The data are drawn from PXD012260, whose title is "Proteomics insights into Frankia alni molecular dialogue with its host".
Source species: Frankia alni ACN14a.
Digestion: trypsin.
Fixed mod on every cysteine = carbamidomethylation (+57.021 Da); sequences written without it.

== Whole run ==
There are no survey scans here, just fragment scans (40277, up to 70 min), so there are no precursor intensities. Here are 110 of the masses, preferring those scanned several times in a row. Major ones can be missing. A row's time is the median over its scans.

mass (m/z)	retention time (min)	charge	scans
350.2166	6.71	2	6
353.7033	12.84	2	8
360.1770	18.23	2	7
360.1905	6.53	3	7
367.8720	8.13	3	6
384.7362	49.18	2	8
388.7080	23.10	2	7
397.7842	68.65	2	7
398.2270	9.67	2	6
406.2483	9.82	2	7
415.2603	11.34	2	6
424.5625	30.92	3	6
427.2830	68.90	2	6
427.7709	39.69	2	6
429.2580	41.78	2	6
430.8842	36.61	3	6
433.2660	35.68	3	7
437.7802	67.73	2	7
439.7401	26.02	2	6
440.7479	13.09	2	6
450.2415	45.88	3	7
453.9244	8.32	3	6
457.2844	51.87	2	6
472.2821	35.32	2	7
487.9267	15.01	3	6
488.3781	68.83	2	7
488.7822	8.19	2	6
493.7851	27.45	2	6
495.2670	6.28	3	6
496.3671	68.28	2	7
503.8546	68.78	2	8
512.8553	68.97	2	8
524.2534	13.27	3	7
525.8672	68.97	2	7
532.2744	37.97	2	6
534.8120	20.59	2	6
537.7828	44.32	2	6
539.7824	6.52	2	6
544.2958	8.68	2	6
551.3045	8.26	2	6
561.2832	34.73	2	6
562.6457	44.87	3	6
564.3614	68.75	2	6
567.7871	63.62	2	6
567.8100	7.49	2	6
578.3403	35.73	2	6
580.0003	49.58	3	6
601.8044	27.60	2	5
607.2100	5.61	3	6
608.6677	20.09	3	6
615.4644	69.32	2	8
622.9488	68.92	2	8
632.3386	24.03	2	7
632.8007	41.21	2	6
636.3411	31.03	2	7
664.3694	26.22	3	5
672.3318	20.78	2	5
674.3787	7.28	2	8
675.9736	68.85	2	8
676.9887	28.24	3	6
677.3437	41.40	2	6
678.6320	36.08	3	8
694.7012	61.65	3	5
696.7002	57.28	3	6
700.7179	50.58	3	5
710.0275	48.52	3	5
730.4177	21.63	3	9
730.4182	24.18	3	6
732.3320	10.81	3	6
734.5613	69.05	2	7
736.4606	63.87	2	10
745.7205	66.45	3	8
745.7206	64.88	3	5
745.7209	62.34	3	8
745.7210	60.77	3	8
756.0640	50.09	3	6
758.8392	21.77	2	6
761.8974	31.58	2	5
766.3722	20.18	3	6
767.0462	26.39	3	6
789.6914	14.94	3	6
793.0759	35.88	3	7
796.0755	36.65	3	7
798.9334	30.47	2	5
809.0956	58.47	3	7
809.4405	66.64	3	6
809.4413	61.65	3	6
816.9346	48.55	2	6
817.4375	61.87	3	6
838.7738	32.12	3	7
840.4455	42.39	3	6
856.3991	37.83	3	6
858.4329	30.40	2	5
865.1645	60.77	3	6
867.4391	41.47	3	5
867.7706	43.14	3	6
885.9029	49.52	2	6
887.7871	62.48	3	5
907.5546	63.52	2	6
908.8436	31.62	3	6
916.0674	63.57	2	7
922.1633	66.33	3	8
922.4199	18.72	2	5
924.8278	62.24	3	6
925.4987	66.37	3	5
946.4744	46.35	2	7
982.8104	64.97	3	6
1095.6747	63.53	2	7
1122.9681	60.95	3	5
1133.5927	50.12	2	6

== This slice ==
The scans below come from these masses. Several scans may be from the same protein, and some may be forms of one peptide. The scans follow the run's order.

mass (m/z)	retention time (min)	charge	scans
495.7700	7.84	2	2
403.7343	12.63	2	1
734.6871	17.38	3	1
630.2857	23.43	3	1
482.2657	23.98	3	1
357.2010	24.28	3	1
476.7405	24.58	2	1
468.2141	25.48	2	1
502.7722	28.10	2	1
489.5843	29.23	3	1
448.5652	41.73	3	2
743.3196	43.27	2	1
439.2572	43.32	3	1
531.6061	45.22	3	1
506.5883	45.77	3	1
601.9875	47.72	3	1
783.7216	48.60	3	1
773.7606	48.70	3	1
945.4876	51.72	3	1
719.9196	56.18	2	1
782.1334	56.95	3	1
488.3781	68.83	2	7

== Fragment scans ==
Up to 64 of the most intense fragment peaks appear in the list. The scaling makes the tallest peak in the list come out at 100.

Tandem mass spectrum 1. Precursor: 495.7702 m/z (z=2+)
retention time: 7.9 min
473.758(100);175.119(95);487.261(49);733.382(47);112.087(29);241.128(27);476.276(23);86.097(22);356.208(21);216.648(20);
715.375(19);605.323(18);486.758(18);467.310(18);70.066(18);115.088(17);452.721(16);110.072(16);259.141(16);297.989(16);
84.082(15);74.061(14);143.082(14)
Candidate sequences:
#1 TRQESLTR [0.99]
From: Helicase (FRAAL0248, Q0RU19)
Fragment assignments: 175.119 = y1, 476.276 = y4, 605.323 = y5, 733.382 = y6, 715.375 = b6, 259.141 = y2-17, 241.128 = b2-17, 74.061 = a1, 486.758 = p-18^2, 487.261 = p-17^2, 86.097 = immonium L/I, 112.087 = immonium R-17

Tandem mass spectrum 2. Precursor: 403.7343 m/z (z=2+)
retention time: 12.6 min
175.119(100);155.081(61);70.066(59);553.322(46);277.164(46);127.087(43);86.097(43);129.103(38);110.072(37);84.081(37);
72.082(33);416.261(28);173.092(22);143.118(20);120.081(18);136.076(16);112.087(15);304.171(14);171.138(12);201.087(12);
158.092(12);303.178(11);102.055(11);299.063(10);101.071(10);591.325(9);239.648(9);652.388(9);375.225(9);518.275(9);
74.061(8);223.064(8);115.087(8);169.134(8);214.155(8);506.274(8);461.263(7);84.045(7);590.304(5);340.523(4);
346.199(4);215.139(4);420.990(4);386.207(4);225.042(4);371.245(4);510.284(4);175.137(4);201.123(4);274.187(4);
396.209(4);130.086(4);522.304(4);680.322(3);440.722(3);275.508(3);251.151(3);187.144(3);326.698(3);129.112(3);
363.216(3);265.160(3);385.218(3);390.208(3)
Candidate sequences:
#1 GPVHLQR [0.99]
From: ATP-grasp domain-containing protein (FRAAL0877, Q0RSB9)
Fragment assignments: 175.119 = y1, 303.178 = y2, 416.261 = y3, 553.322 = y4, 277.164 = y4^2, 652.388 = y5, 326.698 = y5^2, 375.225 = y6^2, 155.081 = b2, 158.092 = y1-17, 127.087 = a2, 251.151 = int. HL, 70.066 = immonium P, 72.082 = immonium V, 84.045 = immonium Q-17, 86.097 = immonium L/I, 101.071 = immonium Q, 110.072 = immonium H, 112.087 = immonium R-17, 129.112 = immonium R

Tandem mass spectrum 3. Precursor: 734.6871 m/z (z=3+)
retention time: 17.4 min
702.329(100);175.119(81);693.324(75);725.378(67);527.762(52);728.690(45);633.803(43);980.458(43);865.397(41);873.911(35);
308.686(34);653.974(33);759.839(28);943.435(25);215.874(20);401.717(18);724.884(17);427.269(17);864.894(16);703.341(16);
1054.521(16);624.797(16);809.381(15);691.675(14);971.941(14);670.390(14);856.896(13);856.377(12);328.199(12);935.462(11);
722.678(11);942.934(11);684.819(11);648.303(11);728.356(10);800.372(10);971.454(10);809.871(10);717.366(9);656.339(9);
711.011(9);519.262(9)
Candidate sequences:
#1 AGLGGVEVDHPDHDADERRR picked at isotope +1 [0.99]
From: Polymerase/histidinol phosphatase N-terminal domain-containing protein (FRAAL6083, Q0RCW7)
Fragment assignments: 175.119 = y1, 308.686 = y4^2, 401.717 = y6^2, 1054.521 = y8, 527.762 = y8^2, 633.803 = y10^2, 702.329 = y11^2, 759.839 = y12^2, 809.381 = y13^2, 873.911 = y14^2, 980.458 = y17^2, 653.974 = y17^3, 935.462 = b10, 624.797 = y10-18^2, 693.324 = y11-18^2, 800.372 = y13-18^2, 864.894 = y14-18^2, 865.397 = y14-17^2, 942.934 = y16-18^2, 943.435 = y16-17^2, 971.454 = y17-18^2, 971.941 = y17-17^2, 728.356 = p-18^3, 728.690 = p-18^3 iso1

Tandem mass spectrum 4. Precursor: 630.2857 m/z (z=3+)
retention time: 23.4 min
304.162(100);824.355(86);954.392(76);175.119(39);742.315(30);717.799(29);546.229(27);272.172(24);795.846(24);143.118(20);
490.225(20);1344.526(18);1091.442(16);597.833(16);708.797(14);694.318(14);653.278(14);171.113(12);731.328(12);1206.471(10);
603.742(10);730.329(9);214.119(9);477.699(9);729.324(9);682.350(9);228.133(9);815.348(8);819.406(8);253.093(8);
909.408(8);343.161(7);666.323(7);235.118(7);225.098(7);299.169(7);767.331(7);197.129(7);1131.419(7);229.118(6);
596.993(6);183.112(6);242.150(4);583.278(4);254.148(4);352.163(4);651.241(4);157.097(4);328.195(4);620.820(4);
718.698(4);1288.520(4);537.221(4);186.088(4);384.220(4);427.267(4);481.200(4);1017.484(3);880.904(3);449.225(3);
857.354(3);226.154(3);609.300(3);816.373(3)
Candidate sequences:
#1 AGLGGVEVDHPDHDADER [0.99]
From: Polymerase/histidinol phosphatase N-terminal domain-containing protein (FRAAL6083, Q0RCW7)
Fragment assignments: 175.119 = y1, 304.162 = y2, 490.225 = y4, 742.315 = y6, 954.392 = y8, 477.699 = y8^2, 1091.442 = y9, 546.229 = y9^2, 1206.471 = y10, 603.742 = y10^2, 653.278 = y11^2, 717.799 = y12^2, 767.331 = y13^2, 795.846 = y14^2, 824.355 = y15^2, 880.904 = y16^2, 909.408 = y17^2, 242.150 = b3, 299.169 = b4, 537.221 = y9-18^2, 1288.520 = y11-17, 708.797 = y12-18^2, 815.348 = y15-18^2, 143.118 = int. GL-28, 157.097 = int. GV, 171.113 = int. GL, 214.119 = int. GGV, 225.098 = int. DH-28, 228.133 = int. GLG, 229.118 = int. VE, 235.118 = int. HP, 253.093 = int. DH, 343.161 = int. GGVE, 352.163 = int. VDH, 651.241 = int. PDHDAD

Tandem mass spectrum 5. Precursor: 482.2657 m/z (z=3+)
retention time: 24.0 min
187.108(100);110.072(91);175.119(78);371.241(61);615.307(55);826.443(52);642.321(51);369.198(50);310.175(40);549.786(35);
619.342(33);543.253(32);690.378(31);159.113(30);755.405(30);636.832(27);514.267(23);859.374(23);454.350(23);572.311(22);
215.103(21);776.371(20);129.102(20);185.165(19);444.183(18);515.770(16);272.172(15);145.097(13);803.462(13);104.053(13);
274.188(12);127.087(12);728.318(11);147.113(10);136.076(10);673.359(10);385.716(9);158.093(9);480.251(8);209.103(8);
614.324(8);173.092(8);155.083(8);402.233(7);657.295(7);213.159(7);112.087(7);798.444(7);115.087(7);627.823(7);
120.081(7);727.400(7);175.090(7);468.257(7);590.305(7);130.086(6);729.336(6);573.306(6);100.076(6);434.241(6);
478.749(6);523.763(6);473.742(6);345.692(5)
Candidate sequences:
#1 GRDDVVLAHLGHR [0.99]
From: Helicase (FRAAL0248, Q0RU19)
Fragment assignments: 175.119 = y1, 369.198 = y3, 619.342 = y5, 310.175 = y5^2, 690.378 = y6, 345.692 = y6^2, 803.462 = y7, 402.233 = y7^2, 444.183 = b4, 543.253 = b5, 642.321 = b6, 755.405 = b7, 826.443 = b8, 158.093 = y1-17, 673.359 = y6-17, 473.742 = b9-17^2, 614.324 = a6, 798.444 = a8, 185.165 = int. VL-28, 187.108 = int. DV-28, 209.103 = int. AH, 213.159 = int. VL, 215.103 = int. DV, 110.072 = immonium H, 112.087 = immonium R-17

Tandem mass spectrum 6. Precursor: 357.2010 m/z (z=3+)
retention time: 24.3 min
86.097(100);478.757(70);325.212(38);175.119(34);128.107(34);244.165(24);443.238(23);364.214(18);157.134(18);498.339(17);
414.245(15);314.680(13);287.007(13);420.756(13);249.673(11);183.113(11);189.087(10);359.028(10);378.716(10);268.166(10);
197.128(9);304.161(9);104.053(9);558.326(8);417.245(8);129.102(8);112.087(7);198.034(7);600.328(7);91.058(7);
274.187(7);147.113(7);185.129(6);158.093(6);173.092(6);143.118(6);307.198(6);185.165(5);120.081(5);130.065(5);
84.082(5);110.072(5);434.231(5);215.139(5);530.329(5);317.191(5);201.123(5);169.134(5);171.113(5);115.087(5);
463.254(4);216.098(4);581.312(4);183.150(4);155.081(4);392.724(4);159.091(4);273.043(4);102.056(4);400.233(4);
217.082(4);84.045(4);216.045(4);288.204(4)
Candidate sequences:
#1 LAERWPAAR [0.99]
From: Helicase (FRAAL0248, Q0RU19)
Fragment assignments: 175.119 = y1, 317.191 = y3, 414.245 = y4, 600.328 = y5, 378.716 = y6^2, 443.238 = y7^2, 478.757 = y8^2, 185.129 = b2, 158.093 = y1-17, 434.231 = y7-18^2, 157.134 = a2, 84.045 = immonium E-18, 86.097 = immonium L/I, 102.056 = immonium E, 112.087 = immonium R-17, 159.091 = immonium W

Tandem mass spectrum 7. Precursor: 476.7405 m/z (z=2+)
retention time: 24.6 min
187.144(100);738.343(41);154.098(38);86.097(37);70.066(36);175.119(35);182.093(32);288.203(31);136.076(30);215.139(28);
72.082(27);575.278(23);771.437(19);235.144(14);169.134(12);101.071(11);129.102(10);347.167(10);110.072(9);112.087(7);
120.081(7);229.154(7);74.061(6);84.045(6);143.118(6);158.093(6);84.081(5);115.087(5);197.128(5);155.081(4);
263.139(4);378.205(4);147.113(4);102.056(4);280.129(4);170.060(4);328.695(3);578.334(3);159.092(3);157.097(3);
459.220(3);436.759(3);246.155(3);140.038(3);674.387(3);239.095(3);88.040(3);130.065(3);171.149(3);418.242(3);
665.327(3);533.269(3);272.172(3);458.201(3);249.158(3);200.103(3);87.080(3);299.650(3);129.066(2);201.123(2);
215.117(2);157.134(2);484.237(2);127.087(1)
Candidate sequences:
#1 TLYVEGDR [0.98]
From: Aldo/keto oxidoreductase, NAD(P)-dependent, related to aryl-alcohol dehydrogenases (FRAAL3972, Q0RIQ3)
Fragment assignments: 175.119 = y1, 347.167 = y3, 575.278 = y5, 738.343 = y6, 215.139 = b2, 378.205 = b3, 158.093 = y1-17, 458.201 = y4-18, 197.128 = b2-18, 74.061 = a1, 187.144 = a2, 235.144 = int. YV-28, 263.139 = int. YV, 72.082 = immonium V, 84.045 = immonium E-18, 86.097 = immonium L/I, 88.040 = immonium D, 102.056 = immonium E, 112.087 = immonium R-17, 136.076 = immonium Y

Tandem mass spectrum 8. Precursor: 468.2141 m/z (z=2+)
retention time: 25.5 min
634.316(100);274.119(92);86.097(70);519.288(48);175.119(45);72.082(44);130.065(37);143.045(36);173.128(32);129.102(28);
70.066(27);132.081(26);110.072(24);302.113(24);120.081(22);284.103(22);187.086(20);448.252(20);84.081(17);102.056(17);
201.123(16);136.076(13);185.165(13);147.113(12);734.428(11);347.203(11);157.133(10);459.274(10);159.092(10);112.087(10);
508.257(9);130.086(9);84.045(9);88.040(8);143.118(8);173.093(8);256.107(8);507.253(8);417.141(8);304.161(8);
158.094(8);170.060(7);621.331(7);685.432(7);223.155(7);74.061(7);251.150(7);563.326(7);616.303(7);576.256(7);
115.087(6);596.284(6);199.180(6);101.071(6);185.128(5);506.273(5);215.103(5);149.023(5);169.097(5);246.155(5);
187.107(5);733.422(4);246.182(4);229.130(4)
Candidate sequences:
#1 DWDATTAR [0.99]
From: Aldo/keto oxidoreductase, NAD(P)-dependent, related to aryl-alcohol dehydrogenases (FRAAL3972, Q0RIQ3)
Fragment assignments: 175.119 = y1, 246.155 = y2, 347.203 = y3, 448.252 = y4, 519.288 = y5, 634.316 = y6, 302.113 = b2, 417.141 = b3, 158.094 = y1-17, 229.130 = y2-17, 616.303 = y6-18, 284.103 = b2-18, 88.040 = a1, 274.119 = a2, 74.061 = immonium T, 112.087 = immonium R-17, 159.092 = immonium W

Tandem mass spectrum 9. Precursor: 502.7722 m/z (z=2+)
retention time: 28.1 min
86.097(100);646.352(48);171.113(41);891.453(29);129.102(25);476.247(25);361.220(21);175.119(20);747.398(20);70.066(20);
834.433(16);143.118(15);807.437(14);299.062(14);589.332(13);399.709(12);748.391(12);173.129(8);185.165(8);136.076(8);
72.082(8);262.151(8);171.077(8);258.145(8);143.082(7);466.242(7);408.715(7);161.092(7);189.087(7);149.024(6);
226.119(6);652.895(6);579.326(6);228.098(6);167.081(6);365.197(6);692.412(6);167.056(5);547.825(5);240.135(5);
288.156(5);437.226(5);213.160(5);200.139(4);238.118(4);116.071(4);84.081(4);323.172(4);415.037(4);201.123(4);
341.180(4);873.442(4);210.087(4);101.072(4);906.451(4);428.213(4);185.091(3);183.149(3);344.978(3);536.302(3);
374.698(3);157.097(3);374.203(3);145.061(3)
Candidate sequences:
#1 LGSTGLDVSR [0.99]
From: Aldo/keto oxidoreductase, NAD(P)-dependent, related to aryl-alcohol dehydrogenases (FRAAL3972, Q0RIQ3)
Fragment assignments: 175.119 = y1, 262.151 = y2, 361.220 = y3, 476.247 = y4, 589.332 = y5, 646.352 = y6, 747.398 = y7, 374.203 = y7^2, 834.433 = y8, 891.453 = y9, 171.113 = b2, 258.145 = b3, 365.197 = y7-18^2, 408.715 = y8-18^2, 873.442 = y9-18, 437.226 = y9-18^2, 240.135 = b3-18, 341.180 = b4-18, 143.118 = a2, 145.061 = int. GS, 161.092 = int. ST-28, 171.077 = int. ST-18, 189.087 = int. ST, 72.082 = immonium V, 86.097 = immonium L/I

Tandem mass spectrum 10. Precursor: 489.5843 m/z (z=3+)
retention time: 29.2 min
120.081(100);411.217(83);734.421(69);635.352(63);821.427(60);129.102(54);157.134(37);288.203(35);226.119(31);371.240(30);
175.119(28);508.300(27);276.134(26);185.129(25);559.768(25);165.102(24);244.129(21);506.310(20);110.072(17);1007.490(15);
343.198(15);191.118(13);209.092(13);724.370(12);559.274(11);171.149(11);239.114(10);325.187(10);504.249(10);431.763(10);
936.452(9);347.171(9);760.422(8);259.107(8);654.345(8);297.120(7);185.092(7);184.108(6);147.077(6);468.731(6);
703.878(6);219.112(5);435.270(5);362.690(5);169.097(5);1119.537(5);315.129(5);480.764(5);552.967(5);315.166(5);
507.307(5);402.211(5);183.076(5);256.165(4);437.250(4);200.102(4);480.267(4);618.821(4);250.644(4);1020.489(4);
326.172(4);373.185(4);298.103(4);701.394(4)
Candidate sequences:
#1 LAFQADPSEHPVR [0.99]
From: Helicase (FRAAL0248, Q0RU19)
Fragment assignments: 175.119 = y1, 371.240 = y3, 508.300 = y4, 724.370 = y6, 362.690 = y6^2, 821.427 = y7, 411.217 = y7^2, 936.452 = y8, 468.731 = y8^2, 1007.490 = y9, 504.249 = y9^2, 185.129 = b2, 402.211 = y7-18^2, 559.274 = y10-18^2, 559.768 = y10-17^2, 157.134 = a2, 185.092 = int. PS, 191.118 = int. AF-28, 200.102 = int. QA, 219.112 = int. AF, 276.134 = int. FQ, 315.129 = int. QAD, 347.171 = int. AFQ, 110.072 = immonium H, 120.081 = immonium F
Apparently also in the isolation window: DKVEAFIR (2+, m/z 489.28): 244.129 = b2, 288.203 = y2, 343.198 = b3, 435.270 = y3, 506.310 = y4, 635.352 = y5, 734.421 = y6

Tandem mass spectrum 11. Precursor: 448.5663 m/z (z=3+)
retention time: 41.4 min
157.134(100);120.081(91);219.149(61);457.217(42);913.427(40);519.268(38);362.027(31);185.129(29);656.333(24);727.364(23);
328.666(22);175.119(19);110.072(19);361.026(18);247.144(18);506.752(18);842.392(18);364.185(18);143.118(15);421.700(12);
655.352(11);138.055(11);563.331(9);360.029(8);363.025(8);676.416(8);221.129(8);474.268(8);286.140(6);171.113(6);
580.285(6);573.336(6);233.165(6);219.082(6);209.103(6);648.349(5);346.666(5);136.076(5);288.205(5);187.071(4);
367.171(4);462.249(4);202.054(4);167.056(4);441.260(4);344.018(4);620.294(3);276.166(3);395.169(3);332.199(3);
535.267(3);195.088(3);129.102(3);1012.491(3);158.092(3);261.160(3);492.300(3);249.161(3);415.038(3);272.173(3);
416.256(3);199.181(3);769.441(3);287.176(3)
Candidate sequences:
#1 ALFVADAHGWTR [0.99]
From: Aldo/keto oxidoreductase, NAD(P)-dependent, related to aryl-alcohol dehydrogenases (FRAAL3972, Q0RIQ3)
Fragment assignments: 175.119 = y1, 276.166 = y2, 462.249 = y3, 519.268 = y4, 656.333 = y5, 328.666 = y5^2, 727.364 = y6, 364.185 = y6^2, 842.392 = y7, 421.700 = y7^2, 913.427 = y8, 457.217 = y8^2, 1012.491 = y9, 506.752 = y9^2, 580.285 = y10^2, 185.129 = b2, 332.199 = b3, 158.092 = y1-17, 157.134 = a2, 143.118 = int. VA-28, 171.113 = int. VA, 187.071 = int. AD, 195.088 = int. HG, 209.103 = int. AH, 219.149 = int. FV-28, 233.165 = int. LF-28, 247.144 = int. FV, 261.160 = int. LF, 286.140 = int. VAD, 395.169 = int. ADAH, 110.072 = immonium H, 120.081 = immonium F

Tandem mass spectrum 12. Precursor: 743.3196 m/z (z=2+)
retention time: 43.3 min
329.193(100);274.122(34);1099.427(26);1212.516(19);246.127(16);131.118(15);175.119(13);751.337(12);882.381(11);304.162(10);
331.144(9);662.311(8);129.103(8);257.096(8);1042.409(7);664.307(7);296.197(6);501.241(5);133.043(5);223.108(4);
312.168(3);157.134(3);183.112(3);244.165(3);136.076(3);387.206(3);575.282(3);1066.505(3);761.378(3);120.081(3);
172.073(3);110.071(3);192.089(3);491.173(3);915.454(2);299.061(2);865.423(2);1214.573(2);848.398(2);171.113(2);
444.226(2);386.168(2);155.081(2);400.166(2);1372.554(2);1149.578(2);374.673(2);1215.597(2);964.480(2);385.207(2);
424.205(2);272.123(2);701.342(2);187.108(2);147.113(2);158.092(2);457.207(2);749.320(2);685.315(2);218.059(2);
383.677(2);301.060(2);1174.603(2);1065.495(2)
Candidate sequences:
#1 ICLGCMSYGDPGR [0.99]
From: Aldo/keto oxidoreductase, NAD(P)-dependent, related to aryl-alcohol dehydrogenases (FRAAL3972, Q0RIQ3)
Fragment assignments: 175.119 = y1, 329.193 = y3, 501.241 = y5, 664.307 = y6, 751.337 = y7, 882.381 = y8, 1099.427 = y10, 1212.516 = y11, 1372.554 = y12, 274.122 = b2, 387.206 = b3, 444.226 = b4, 1042.409 = b9, 158.092 = y1-17, 312.168 = y3-17, 246.127 = a2, 155.081 = int. PG, 171.113 = int. LG, 218.059 = int. GC, 331.144 = int. CLG, 491.173 = int. CLGC, 133.043 = immonium C(cam), 136.076 = immonium Y

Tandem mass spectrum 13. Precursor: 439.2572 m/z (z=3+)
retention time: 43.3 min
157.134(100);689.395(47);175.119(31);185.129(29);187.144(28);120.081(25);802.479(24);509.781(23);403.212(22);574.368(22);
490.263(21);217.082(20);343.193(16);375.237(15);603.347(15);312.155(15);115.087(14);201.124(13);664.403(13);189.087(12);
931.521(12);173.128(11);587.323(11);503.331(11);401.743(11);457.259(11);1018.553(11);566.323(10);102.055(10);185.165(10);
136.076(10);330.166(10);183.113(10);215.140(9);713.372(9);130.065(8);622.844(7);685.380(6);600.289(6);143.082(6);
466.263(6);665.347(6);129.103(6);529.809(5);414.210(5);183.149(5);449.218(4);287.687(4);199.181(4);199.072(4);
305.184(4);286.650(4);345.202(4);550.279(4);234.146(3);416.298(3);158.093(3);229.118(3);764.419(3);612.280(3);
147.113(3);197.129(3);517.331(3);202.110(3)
Candidate sequences:
#1 AILSEIDASLKR [0.99]
From: Aldo/keto oxidoreductase, NAD(P)-dependent, related to aryl-alcohol dehydrogenases (FRAAL3972, Q0RIQ3)
Fragment assignments: 175.119 = y1, 416.298 = y3, 503.331 = y4, 574.368 = y5, 287.687 = y5^2, 689.395 = y6, 345.202 = y6^2, 802.479 = y7, 401.743 = y7^2, 931.521 = y8, 466.263 = y8^2, 1018.553 = y9, 509.781 = y9^2, 566.323 = y10^2, 185.129 = b2, 158.093 = y1-17, 457.259 = y8-18^2, 157.134 = a2, 173.128 = int. LS-28, 183.113 = int. LS-18, 189.087 = int. SE-28, 199.072 = int. SE-18, 201.124 = int. LS, 217.082 = int. SE, 229.118 = int. ID, 312.155 = int. LSE-18, 330.166 = int. LSE, 102.055 = immonium E
Apparently also in the isolation window: AADRWLLDTVR (3+, m/z 439.24): 143.082 = b2, 375.237 = y3, 414.210 = b4, 490.263 = y4, 600.289 = b5, 603.347 = y5, 713.372 = b6

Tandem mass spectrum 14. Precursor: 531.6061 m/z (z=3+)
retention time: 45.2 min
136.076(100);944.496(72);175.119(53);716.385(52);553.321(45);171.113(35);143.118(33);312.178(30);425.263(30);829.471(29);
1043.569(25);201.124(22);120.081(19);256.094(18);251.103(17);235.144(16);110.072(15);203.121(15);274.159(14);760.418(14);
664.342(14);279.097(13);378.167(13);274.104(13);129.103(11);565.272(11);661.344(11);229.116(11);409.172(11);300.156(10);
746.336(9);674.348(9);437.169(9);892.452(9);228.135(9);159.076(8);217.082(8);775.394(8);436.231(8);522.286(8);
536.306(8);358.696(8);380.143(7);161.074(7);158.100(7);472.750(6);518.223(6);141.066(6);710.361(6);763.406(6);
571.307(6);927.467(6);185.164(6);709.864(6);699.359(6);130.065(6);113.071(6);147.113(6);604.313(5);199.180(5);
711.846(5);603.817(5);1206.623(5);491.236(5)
Candidate sequences:
#1 LGTDYVDLYQIHR [0.99]
From: Aldo/keto oxidoreductase, NAD(P)-dependent, related to aryl-alcohol dehydrogenases (FRAAL3972, Q0RIQ3)
Fragment assignments: 175.119 = y1, 312.178 = y2, 425.263 = y3, 553.321 = y4, 716.385 = y5, 358.696 = y5^2, 829.471 = y6, 944.496 = y7, 472.750 = y7^2, 1043.569 = y8, 522.286 = y8^2, 1206.623 = y9, 603.817 = y9^2, 171.113 = b2, 699.359 = y5-17, 927.467 = y7-17, 746.336 = b7-18, 143.118 = a2, 141.066 = int. GT-18, 159.076 = int. GT, 201.124 = int. DL-28, 217.082 = int. TD, 229.116 = int. DL, 251.103 = int. DY-28, 256.094 = int. GTD-18, 274.104 = int. GTD, 279.097 = int. DY, 378.167 = int. DYV, 380.143 = int. TDY, 437.169 = int. GTDY, 110.072 = immonium H, 136.076 = immonium Y, 604.313 = y9^2 iso1

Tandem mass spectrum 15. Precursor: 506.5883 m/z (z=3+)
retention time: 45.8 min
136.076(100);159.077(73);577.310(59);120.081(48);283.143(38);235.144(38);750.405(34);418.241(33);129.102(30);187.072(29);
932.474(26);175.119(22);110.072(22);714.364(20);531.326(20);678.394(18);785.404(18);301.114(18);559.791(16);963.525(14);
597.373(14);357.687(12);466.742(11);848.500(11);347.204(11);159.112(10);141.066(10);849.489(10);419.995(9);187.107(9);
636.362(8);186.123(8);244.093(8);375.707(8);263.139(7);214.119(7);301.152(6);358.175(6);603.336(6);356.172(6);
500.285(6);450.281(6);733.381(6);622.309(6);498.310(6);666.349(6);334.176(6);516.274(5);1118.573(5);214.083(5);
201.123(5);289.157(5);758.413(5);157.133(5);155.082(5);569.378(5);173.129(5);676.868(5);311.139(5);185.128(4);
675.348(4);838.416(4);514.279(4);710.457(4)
Candidate sequences:
#1 DAGGVSVFAHPFASR [0.99]
From: Polymerase/histidinol phosphatase N-terminal domain-containing protein (FRAAL6083, Q0RCW7)
Fragment assignments: 175.119 = y1, 577.310 = y5, 289.157 = y5^2, 714.364 = y6, 357.687 = y6^2, 785.404 = y7, 932.474 = y8, 466.742 = y8^2, 516.274 = y9^2, 1118.573 = y10, 559.791 = y10^2, 666.349 = y13^2, 187.072 = b2, 244.093 = b3, 301.114 = b4, 159.077 = a2, 159.112 = int. VS-28, 187.107 = int. VS, 214.119 = int. GGV, 301.152 = int. GGVS, 334.176 = int. SVF, 356.172 = int. FAH, 110.072 = immonium H, 120.081 = immonium F

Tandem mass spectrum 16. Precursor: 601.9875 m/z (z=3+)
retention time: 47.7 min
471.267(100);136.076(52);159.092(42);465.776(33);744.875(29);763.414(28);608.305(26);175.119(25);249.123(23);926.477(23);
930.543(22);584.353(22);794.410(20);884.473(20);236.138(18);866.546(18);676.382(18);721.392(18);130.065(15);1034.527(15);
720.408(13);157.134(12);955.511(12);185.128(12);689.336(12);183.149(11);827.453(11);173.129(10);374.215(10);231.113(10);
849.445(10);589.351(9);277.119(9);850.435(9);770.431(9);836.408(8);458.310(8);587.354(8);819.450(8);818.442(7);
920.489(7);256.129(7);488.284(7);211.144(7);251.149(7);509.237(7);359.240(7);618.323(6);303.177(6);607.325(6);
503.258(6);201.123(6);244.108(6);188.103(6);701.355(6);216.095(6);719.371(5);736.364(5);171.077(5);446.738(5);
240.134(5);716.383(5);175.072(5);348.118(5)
Candidate sequences:
#1 LHEEVLQAGGWLPAAGR [0.99]
From: Helicase (FRAAL0248, Q0RU19)
Fragment assignments: 175.119 = y1, 303.177 = y3, 374.215 = y4, 471.267 = y5, 236.138 = y5^2, 584.353 = y6, 770.431 = y7, 827.453 = y8, 884.473 = y9, 955.511 = y10, 251.149 = b2, 509.237 = b4, 608.305 = b5, 721.392 = b6, 849.445 = b7, 920.489 = b8, 1034.527 = b10, 183.149 = int. LP-28, 211.144 = int. LP, 240.134 = int. PAA, 244.108 = int. GW, 159.092 = immonium W

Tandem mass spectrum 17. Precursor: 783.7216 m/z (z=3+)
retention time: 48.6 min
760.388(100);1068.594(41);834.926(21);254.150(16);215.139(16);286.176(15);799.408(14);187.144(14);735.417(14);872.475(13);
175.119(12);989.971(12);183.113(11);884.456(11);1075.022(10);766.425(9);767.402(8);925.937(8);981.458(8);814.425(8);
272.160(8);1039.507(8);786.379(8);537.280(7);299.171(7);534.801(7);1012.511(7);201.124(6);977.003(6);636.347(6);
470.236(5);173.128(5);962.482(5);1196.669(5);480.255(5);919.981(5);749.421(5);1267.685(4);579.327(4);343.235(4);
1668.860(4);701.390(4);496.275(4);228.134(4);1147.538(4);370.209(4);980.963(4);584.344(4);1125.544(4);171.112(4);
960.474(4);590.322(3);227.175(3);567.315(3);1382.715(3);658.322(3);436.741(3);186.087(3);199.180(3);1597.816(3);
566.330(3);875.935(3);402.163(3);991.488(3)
Candidate sequences:
#1 VTAVQTDDPRCEEVLVGAFSR [0.99]
From: Helicase (FRAAL0248, Q0RU19)
Fragment assignments: 175.119 = y1, 480.255 = y4, 537.280 = y5, 636.347 = y6, 749.421 = y7, 760.388 = y13^2, 925.937 = y16^2, 989.971 = y17^2, 1039.507 = y18^2, 1075.022 = y19^2, 1125.544 = y20^2, 201.124 = b2, 272.160 = b3, 980.963 = y17-18^2, 981.458 = y17-17^2, 183.113 = b2-18, 254.150 = b3-18, 173.128 = a2, 171.112 = int. AV, 228.134 = int. VQ, 299.171 = int. AVQ
Apparently also in the isolation window: TLALNAVAGGTDAQPVHGVVFTGR (3+, m/z 784.42): 215.139 = b2, 286.176 = b3, 579.327 = y5, 584.344 = b6, 735.417 = y7, 872.475 = y8, 1068.594 = y10, 1267.685 = y12, 1382.715 = y13, 1597.816 = y16

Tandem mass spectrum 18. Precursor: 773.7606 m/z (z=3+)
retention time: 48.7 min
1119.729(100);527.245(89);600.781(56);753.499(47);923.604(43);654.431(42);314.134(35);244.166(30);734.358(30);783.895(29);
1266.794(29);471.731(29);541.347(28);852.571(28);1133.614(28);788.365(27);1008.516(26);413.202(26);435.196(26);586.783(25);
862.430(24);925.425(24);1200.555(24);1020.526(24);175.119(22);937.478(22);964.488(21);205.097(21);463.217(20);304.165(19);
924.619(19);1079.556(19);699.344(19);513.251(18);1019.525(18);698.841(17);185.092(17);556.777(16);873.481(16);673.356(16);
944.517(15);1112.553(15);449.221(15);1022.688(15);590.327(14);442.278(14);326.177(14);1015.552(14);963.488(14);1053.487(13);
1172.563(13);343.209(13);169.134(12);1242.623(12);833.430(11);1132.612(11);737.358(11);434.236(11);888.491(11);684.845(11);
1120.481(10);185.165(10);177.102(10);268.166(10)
Candidate sequences:
#1 YRDPQQHQFPVAVVLVVPAR [0.99]
From: Helicase (FRAAL0248, Q0RU19)
Fragment assignments: 175.119 = y1, 343.209 = y3, 442.278 = y4, 541.347 = y5, 654.431 = y6, 753.499 = y7, 852.571 = y8, 923.604 = y9, 1119.729 = y11, 1266.794 = y12, 435.196 = b3, 788.365 = b6, 925.425 = b7, 463.217 = b7^2, 1053.487 = b8, 527.245 = b8^2, 1200.555 = b9, 600.781 = b9^2, 698.841 = b11^2, 734.358 = b12^2, 783.895 = b13^2, 833.430 = b14^2, 1172.563 = a9, 268.166 = int. PVA, 699.344 = b11^2 iso1

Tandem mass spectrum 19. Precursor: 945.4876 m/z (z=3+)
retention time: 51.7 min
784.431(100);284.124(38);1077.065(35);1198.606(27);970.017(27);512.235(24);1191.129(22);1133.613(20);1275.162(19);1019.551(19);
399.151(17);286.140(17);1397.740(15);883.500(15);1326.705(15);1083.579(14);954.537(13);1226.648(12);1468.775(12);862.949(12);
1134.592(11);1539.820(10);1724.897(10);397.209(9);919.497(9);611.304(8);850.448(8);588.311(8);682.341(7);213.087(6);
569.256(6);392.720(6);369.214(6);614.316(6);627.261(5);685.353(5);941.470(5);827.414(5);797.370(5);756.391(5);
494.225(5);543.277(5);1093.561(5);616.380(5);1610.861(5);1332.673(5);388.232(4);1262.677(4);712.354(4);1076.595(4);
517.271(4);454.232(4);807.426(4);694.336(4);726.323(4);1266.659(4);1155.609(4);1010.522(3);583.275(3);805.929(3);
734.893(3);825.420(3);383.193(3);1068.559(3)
Candidate sequences:
#1 VADPADLDVTINAAAAKDEAVPVAENVR [0.99]
From: Helicase (FRAAL0248, Q0RU19)
Fragment assignments: 388.232 = y3, 517.271 = y4, 588.311 = y5, 784.431 = y7, 392.720 = y7^2, 883.500 = y8, 954.537 = y9, 1083.579 = y10, 1198.606 = y11, 1326.705 = y12, 1397.740 = y13, 1468.775 = y14, 734.893 = y14^2, 1539.820 = y15, 1610.861 = y16, 805.929 = y16^2, 1724.897 = y17, 862.949 = y17^2, 919.497 = y18^2, 970.017 = y19^2, 1019.551 = y20^2, 1077.065 = y21^2, 1133.613 = y22^2, 1191.129 = y23^2, 1226.648 = y24^2, 1275.162 = y25^2, 850.448 = y25^3, 1332.673 = y26^2, 286.140 = b3, 383.193 = b4, 454.232 = b5, 569.256 = b6, 682.341 = b7, 797.370 = b8, 1068.559 = y21-17^2, 1266.659 = y25-17^2, 213.087 = int. DP, 284.124 = int. ADP, 397.209 = int. PADL, 399.151 = int. DPAD, 512.235 = int. PADLD, 611.304 = int. PADLDV

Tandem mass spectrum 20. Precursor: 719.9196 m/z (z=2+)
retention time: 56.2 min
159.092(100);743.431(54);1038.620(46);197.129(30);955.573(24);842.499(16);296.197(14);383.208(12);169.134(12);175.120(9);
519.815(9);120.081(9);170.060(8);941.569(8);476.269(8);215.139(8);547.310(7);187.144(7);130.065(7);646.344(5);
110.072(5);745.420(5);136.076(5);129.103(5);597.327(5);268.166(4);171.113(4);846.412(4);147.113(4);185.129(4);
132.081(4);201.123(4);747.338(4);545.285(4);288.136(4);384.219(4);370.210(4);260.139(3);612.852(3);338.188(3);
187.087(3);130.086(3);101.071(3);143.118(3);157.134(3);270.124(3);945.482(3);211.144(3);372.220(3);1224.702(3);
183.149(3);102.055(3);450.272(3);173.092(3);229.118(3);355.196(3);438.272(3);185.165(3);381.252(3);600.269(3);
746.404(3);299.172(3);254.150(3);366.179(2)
Candidate sequences:
#1 ITWPVVPVASLEK [0.99]
From: Polyketide cyclase (FRAAL1650, Q0RQ71)
Fragment assignments: 147.113 = y1, 476.269 = y4, 547.310 = y5, 743.431 = y7, 372.220 = y7^2, 842.499 = y8, 941.569 = y9, 1038.620 = y10, 519.815 = y10^2, 1224.702 = y11, 612.852 = y11^2, 215.139 = b2, 129.103 = y1-18, 130.086 = y1-17, 197.129 = b2-18, 383.208 = b3-18, 187.144 = a2, 143.118 = int. VA-28, 171.113 = int. VA, 201.123 = int. SL, 260.139 = int. TW-28, 268.166 = int. PVA, 270.124 = int. TW-18, 288.136 = int. TW, 296.197 = int. PVV, 355.196 = int. PVAS, 597.327 = int. PVASLE, 102.055 = immonium E, 159.092 = immonium W

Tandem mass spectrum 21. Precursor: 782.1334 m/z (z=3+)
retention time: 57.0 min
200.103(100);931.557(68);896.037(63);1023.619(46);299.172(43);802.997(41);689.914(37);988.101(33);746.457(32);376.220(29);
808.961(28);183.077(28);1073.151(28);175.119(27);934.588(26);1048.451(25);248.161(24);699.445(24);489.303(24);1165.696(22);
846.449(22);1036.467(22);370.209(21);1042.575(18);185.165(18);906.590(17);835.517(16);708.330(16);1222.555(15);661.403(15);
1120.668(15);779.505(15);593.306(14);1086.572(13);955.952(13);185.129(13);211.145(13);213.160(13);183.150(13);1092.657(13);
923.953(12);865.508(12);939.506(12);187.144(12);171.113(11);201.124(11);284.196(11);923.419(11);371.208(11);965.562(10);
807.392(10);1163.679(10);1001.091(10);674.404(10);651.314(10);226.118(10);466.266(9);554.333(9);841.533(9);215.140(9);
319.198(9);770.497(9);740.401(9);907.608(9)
Candidate sequences:
#1 AQVALAWLLGRPQVAAPIIGATK [0.99]
From: Aldo/keto oxidoreductase, NAD(P)-dependent, related to aryl-alcohol dehydrogenases (FRAAL3972, Q0RIQ3)
Fragment assignments: 248.161 = y2, 319.198 = y3, 376.220 = y4, 489.303 = y5, 699.445 = y7, 1165.696 = y12, 661.403 = y13^2, 689.914 = y14^2, 746.457 = y15^2, 802.997 = y16^2, 896.037 = y17^2, 931.557 = y18^2, 988.101 = y19^2, 1073.151 = y21^2, 200.103 = b2, 299.172 = b3, 370.209 = b4, 554.333 = b6, 183.077 = b2-17, 466.266 = b5-17, 171.113 = int. VA, 183.150 = int. PI-28, 185.129 = int. AL, 211.145 = int. PI, 226.118 = int. PQ, 284.196 = int. VAL, 371.208 = int. LAW
Apparently also in the isolation window: VLRPGGAIAVWWNDVDAAEFR (3+, m/z 781.41): 175.119 = y1, 213.160 = b2, 593.306 = y5, 708.330 = y6, 835.517 = b9, 934.588 = b10, 1036.467 = y9, 1120.668 = b11, 1222.555 = y10

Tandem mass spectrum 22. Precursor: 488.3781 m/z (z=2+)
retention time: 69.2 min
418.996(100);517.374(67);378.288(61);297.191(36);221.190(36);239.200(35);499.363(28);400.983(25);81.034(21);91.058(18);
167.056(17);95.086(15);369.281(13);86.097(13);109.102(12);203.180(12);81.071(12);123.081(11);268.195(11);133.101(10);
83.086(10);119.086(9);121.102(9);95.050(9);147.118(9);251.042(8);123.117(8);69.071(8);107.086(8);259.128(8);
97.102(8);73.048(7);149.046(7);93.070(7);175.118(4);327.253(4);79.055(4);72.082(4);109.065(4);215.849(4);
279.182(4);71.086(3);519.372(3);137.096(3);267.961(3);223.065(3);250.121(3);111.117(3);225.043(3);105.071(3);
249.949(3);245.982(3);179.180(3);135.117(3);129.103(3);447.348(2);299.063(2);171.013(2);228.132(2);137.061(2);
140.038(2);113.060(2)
Candidate sequences: unassigned

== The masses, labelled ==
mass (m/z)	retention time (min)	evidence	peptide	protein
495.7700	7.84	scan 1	TRQESLTR	Helicase (Q0RU19)
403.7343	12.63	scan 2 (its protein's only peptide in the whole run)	GPVHLQR	ATP-grasp domain-containing protein (Q0RSB9) (rests on one peptide)
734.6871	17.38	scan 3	AGLGGVEVDHPDHDADERRR picked at isotope +1	Polymerase/histidinol phosphatase N-terminal domain-containing protein (Q0RCW7)
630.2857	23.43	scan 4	AGLGGVEVDHPDHDADER	Polymerase/histidinol phosphatase N-terminal domain-containing protein (Q0RCW7)
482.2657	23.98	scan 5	GRDDVVLAHLGHR	Helicase (Q0RU19)
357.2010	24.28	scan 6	LAERWPAAR	Helicase (Q0RU19)
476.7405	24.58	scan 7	TLYVEGDR	Aldo/keto oxidoreductase, NAD(P)-dependent, related to aryl-alcohol dehydrogenases (Q0RIQ3)
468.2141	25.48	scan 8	DWDATTAR	Aldo/keto oxidoreductase, NAD(P)-dependent, related to aryl-alcohol dehydrogenases (Q0RIQ3)
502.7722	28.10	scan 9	LGSTGLDVSR	Aldo/keto oxidoreductase, NAD(P)-dependent, related to aryl-alcohol dehydrogenases (Q0RIQ3)
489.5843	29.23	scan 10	LAFQADPSEHPVR	Helicase (Q0RU19)
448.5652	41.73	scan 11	ALFVADAHGWTR	Aldo/keto oxidoreductase, NAD(P)-dependent, related to aryl-alcohol dehydrogenases (Q0RIQ3)
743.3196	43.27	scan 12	ICLGCMSYGDPGR	Aldo/keto oxidoreductase, NAD(P)-dependent, related to aryl-alcohol dehydrogenases (Q0RIQ3)
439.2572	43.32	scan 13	AILSEIDASLKR	Aldo/keto oxidoreductase, NAD(P)-dependent, related to aryl-alcohol dehydrogenases (Q0RIQ3)
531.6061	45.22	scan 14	LGTDYVDLYQIHR	Aldo/keto oxidoreductase, NAD(P)-dependent, related to aryl-alcohol dehydrogenases (Q0RIQ3)
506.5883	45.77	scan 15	DAGGVSVFAHPFASR	Polymerase/histidinol phosphatase N-terminal domain-containing protein (Q0RCW7)
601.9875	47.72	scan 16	LHEEVLQAGGWLPAAGR	Helicase (Q0RU19)
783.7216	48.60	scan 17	VTAVQTDDPRCEEVLVGAFSR	Helicase (Q0RU19)
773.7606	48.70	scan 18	YRDPQQHQFPVAVVLVVPAR	Helicase (Q0RU19)
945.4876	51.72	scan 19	VADPADLDVTINAAAAKDEAVPVAENVR	Helicase (Q0RU19)
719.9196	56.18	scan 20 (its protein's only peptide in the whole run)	ITWPVVPVASLEK	Polyketide cyclase (Q0RQ71) (rests on one peptide)
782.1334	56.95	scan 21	AQVALAWLLGRPQVAAPIIGATK	Aldo/keto oxidoreductase, NAD(P)-dependent, related to aryl-alcohol dehydrogenases (Q0RIQ3)
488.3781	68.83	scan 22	unassigned	-

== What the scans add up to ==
- Scans 1, 5, 6, 10, 16, 17, 18 and 19: 8 peptides of Helicase (FRAAL0248, Q0RU19). These scans cover residues 652-664, 771-798, 911-923, 946-966, 977-993, 1025-1033, 1046-1053 and 1136-1155 of its 1159 residues.
- Scans 3, 4 and 15: 3 peptides of Polymerase/histidinol phosphatase N-terminal domain-containing protein (FRAAL6083, Q0RCW7). These scans cover residues 195-209 and 225-244 of its 300 residues.
- Scans 7, 8, 9, 11, 12, 13, 14 and 21: 8 peptides of Aldo/keto oxidoreductase, NAD(P)-dependent, related to aryl-alcohol dehydrogenases (FRAAL3972, Q0RIQ3). These scans cover residues 6-28, 106-130, 169-180, 224-231, 240-247 and 265-287 of its 323 residues.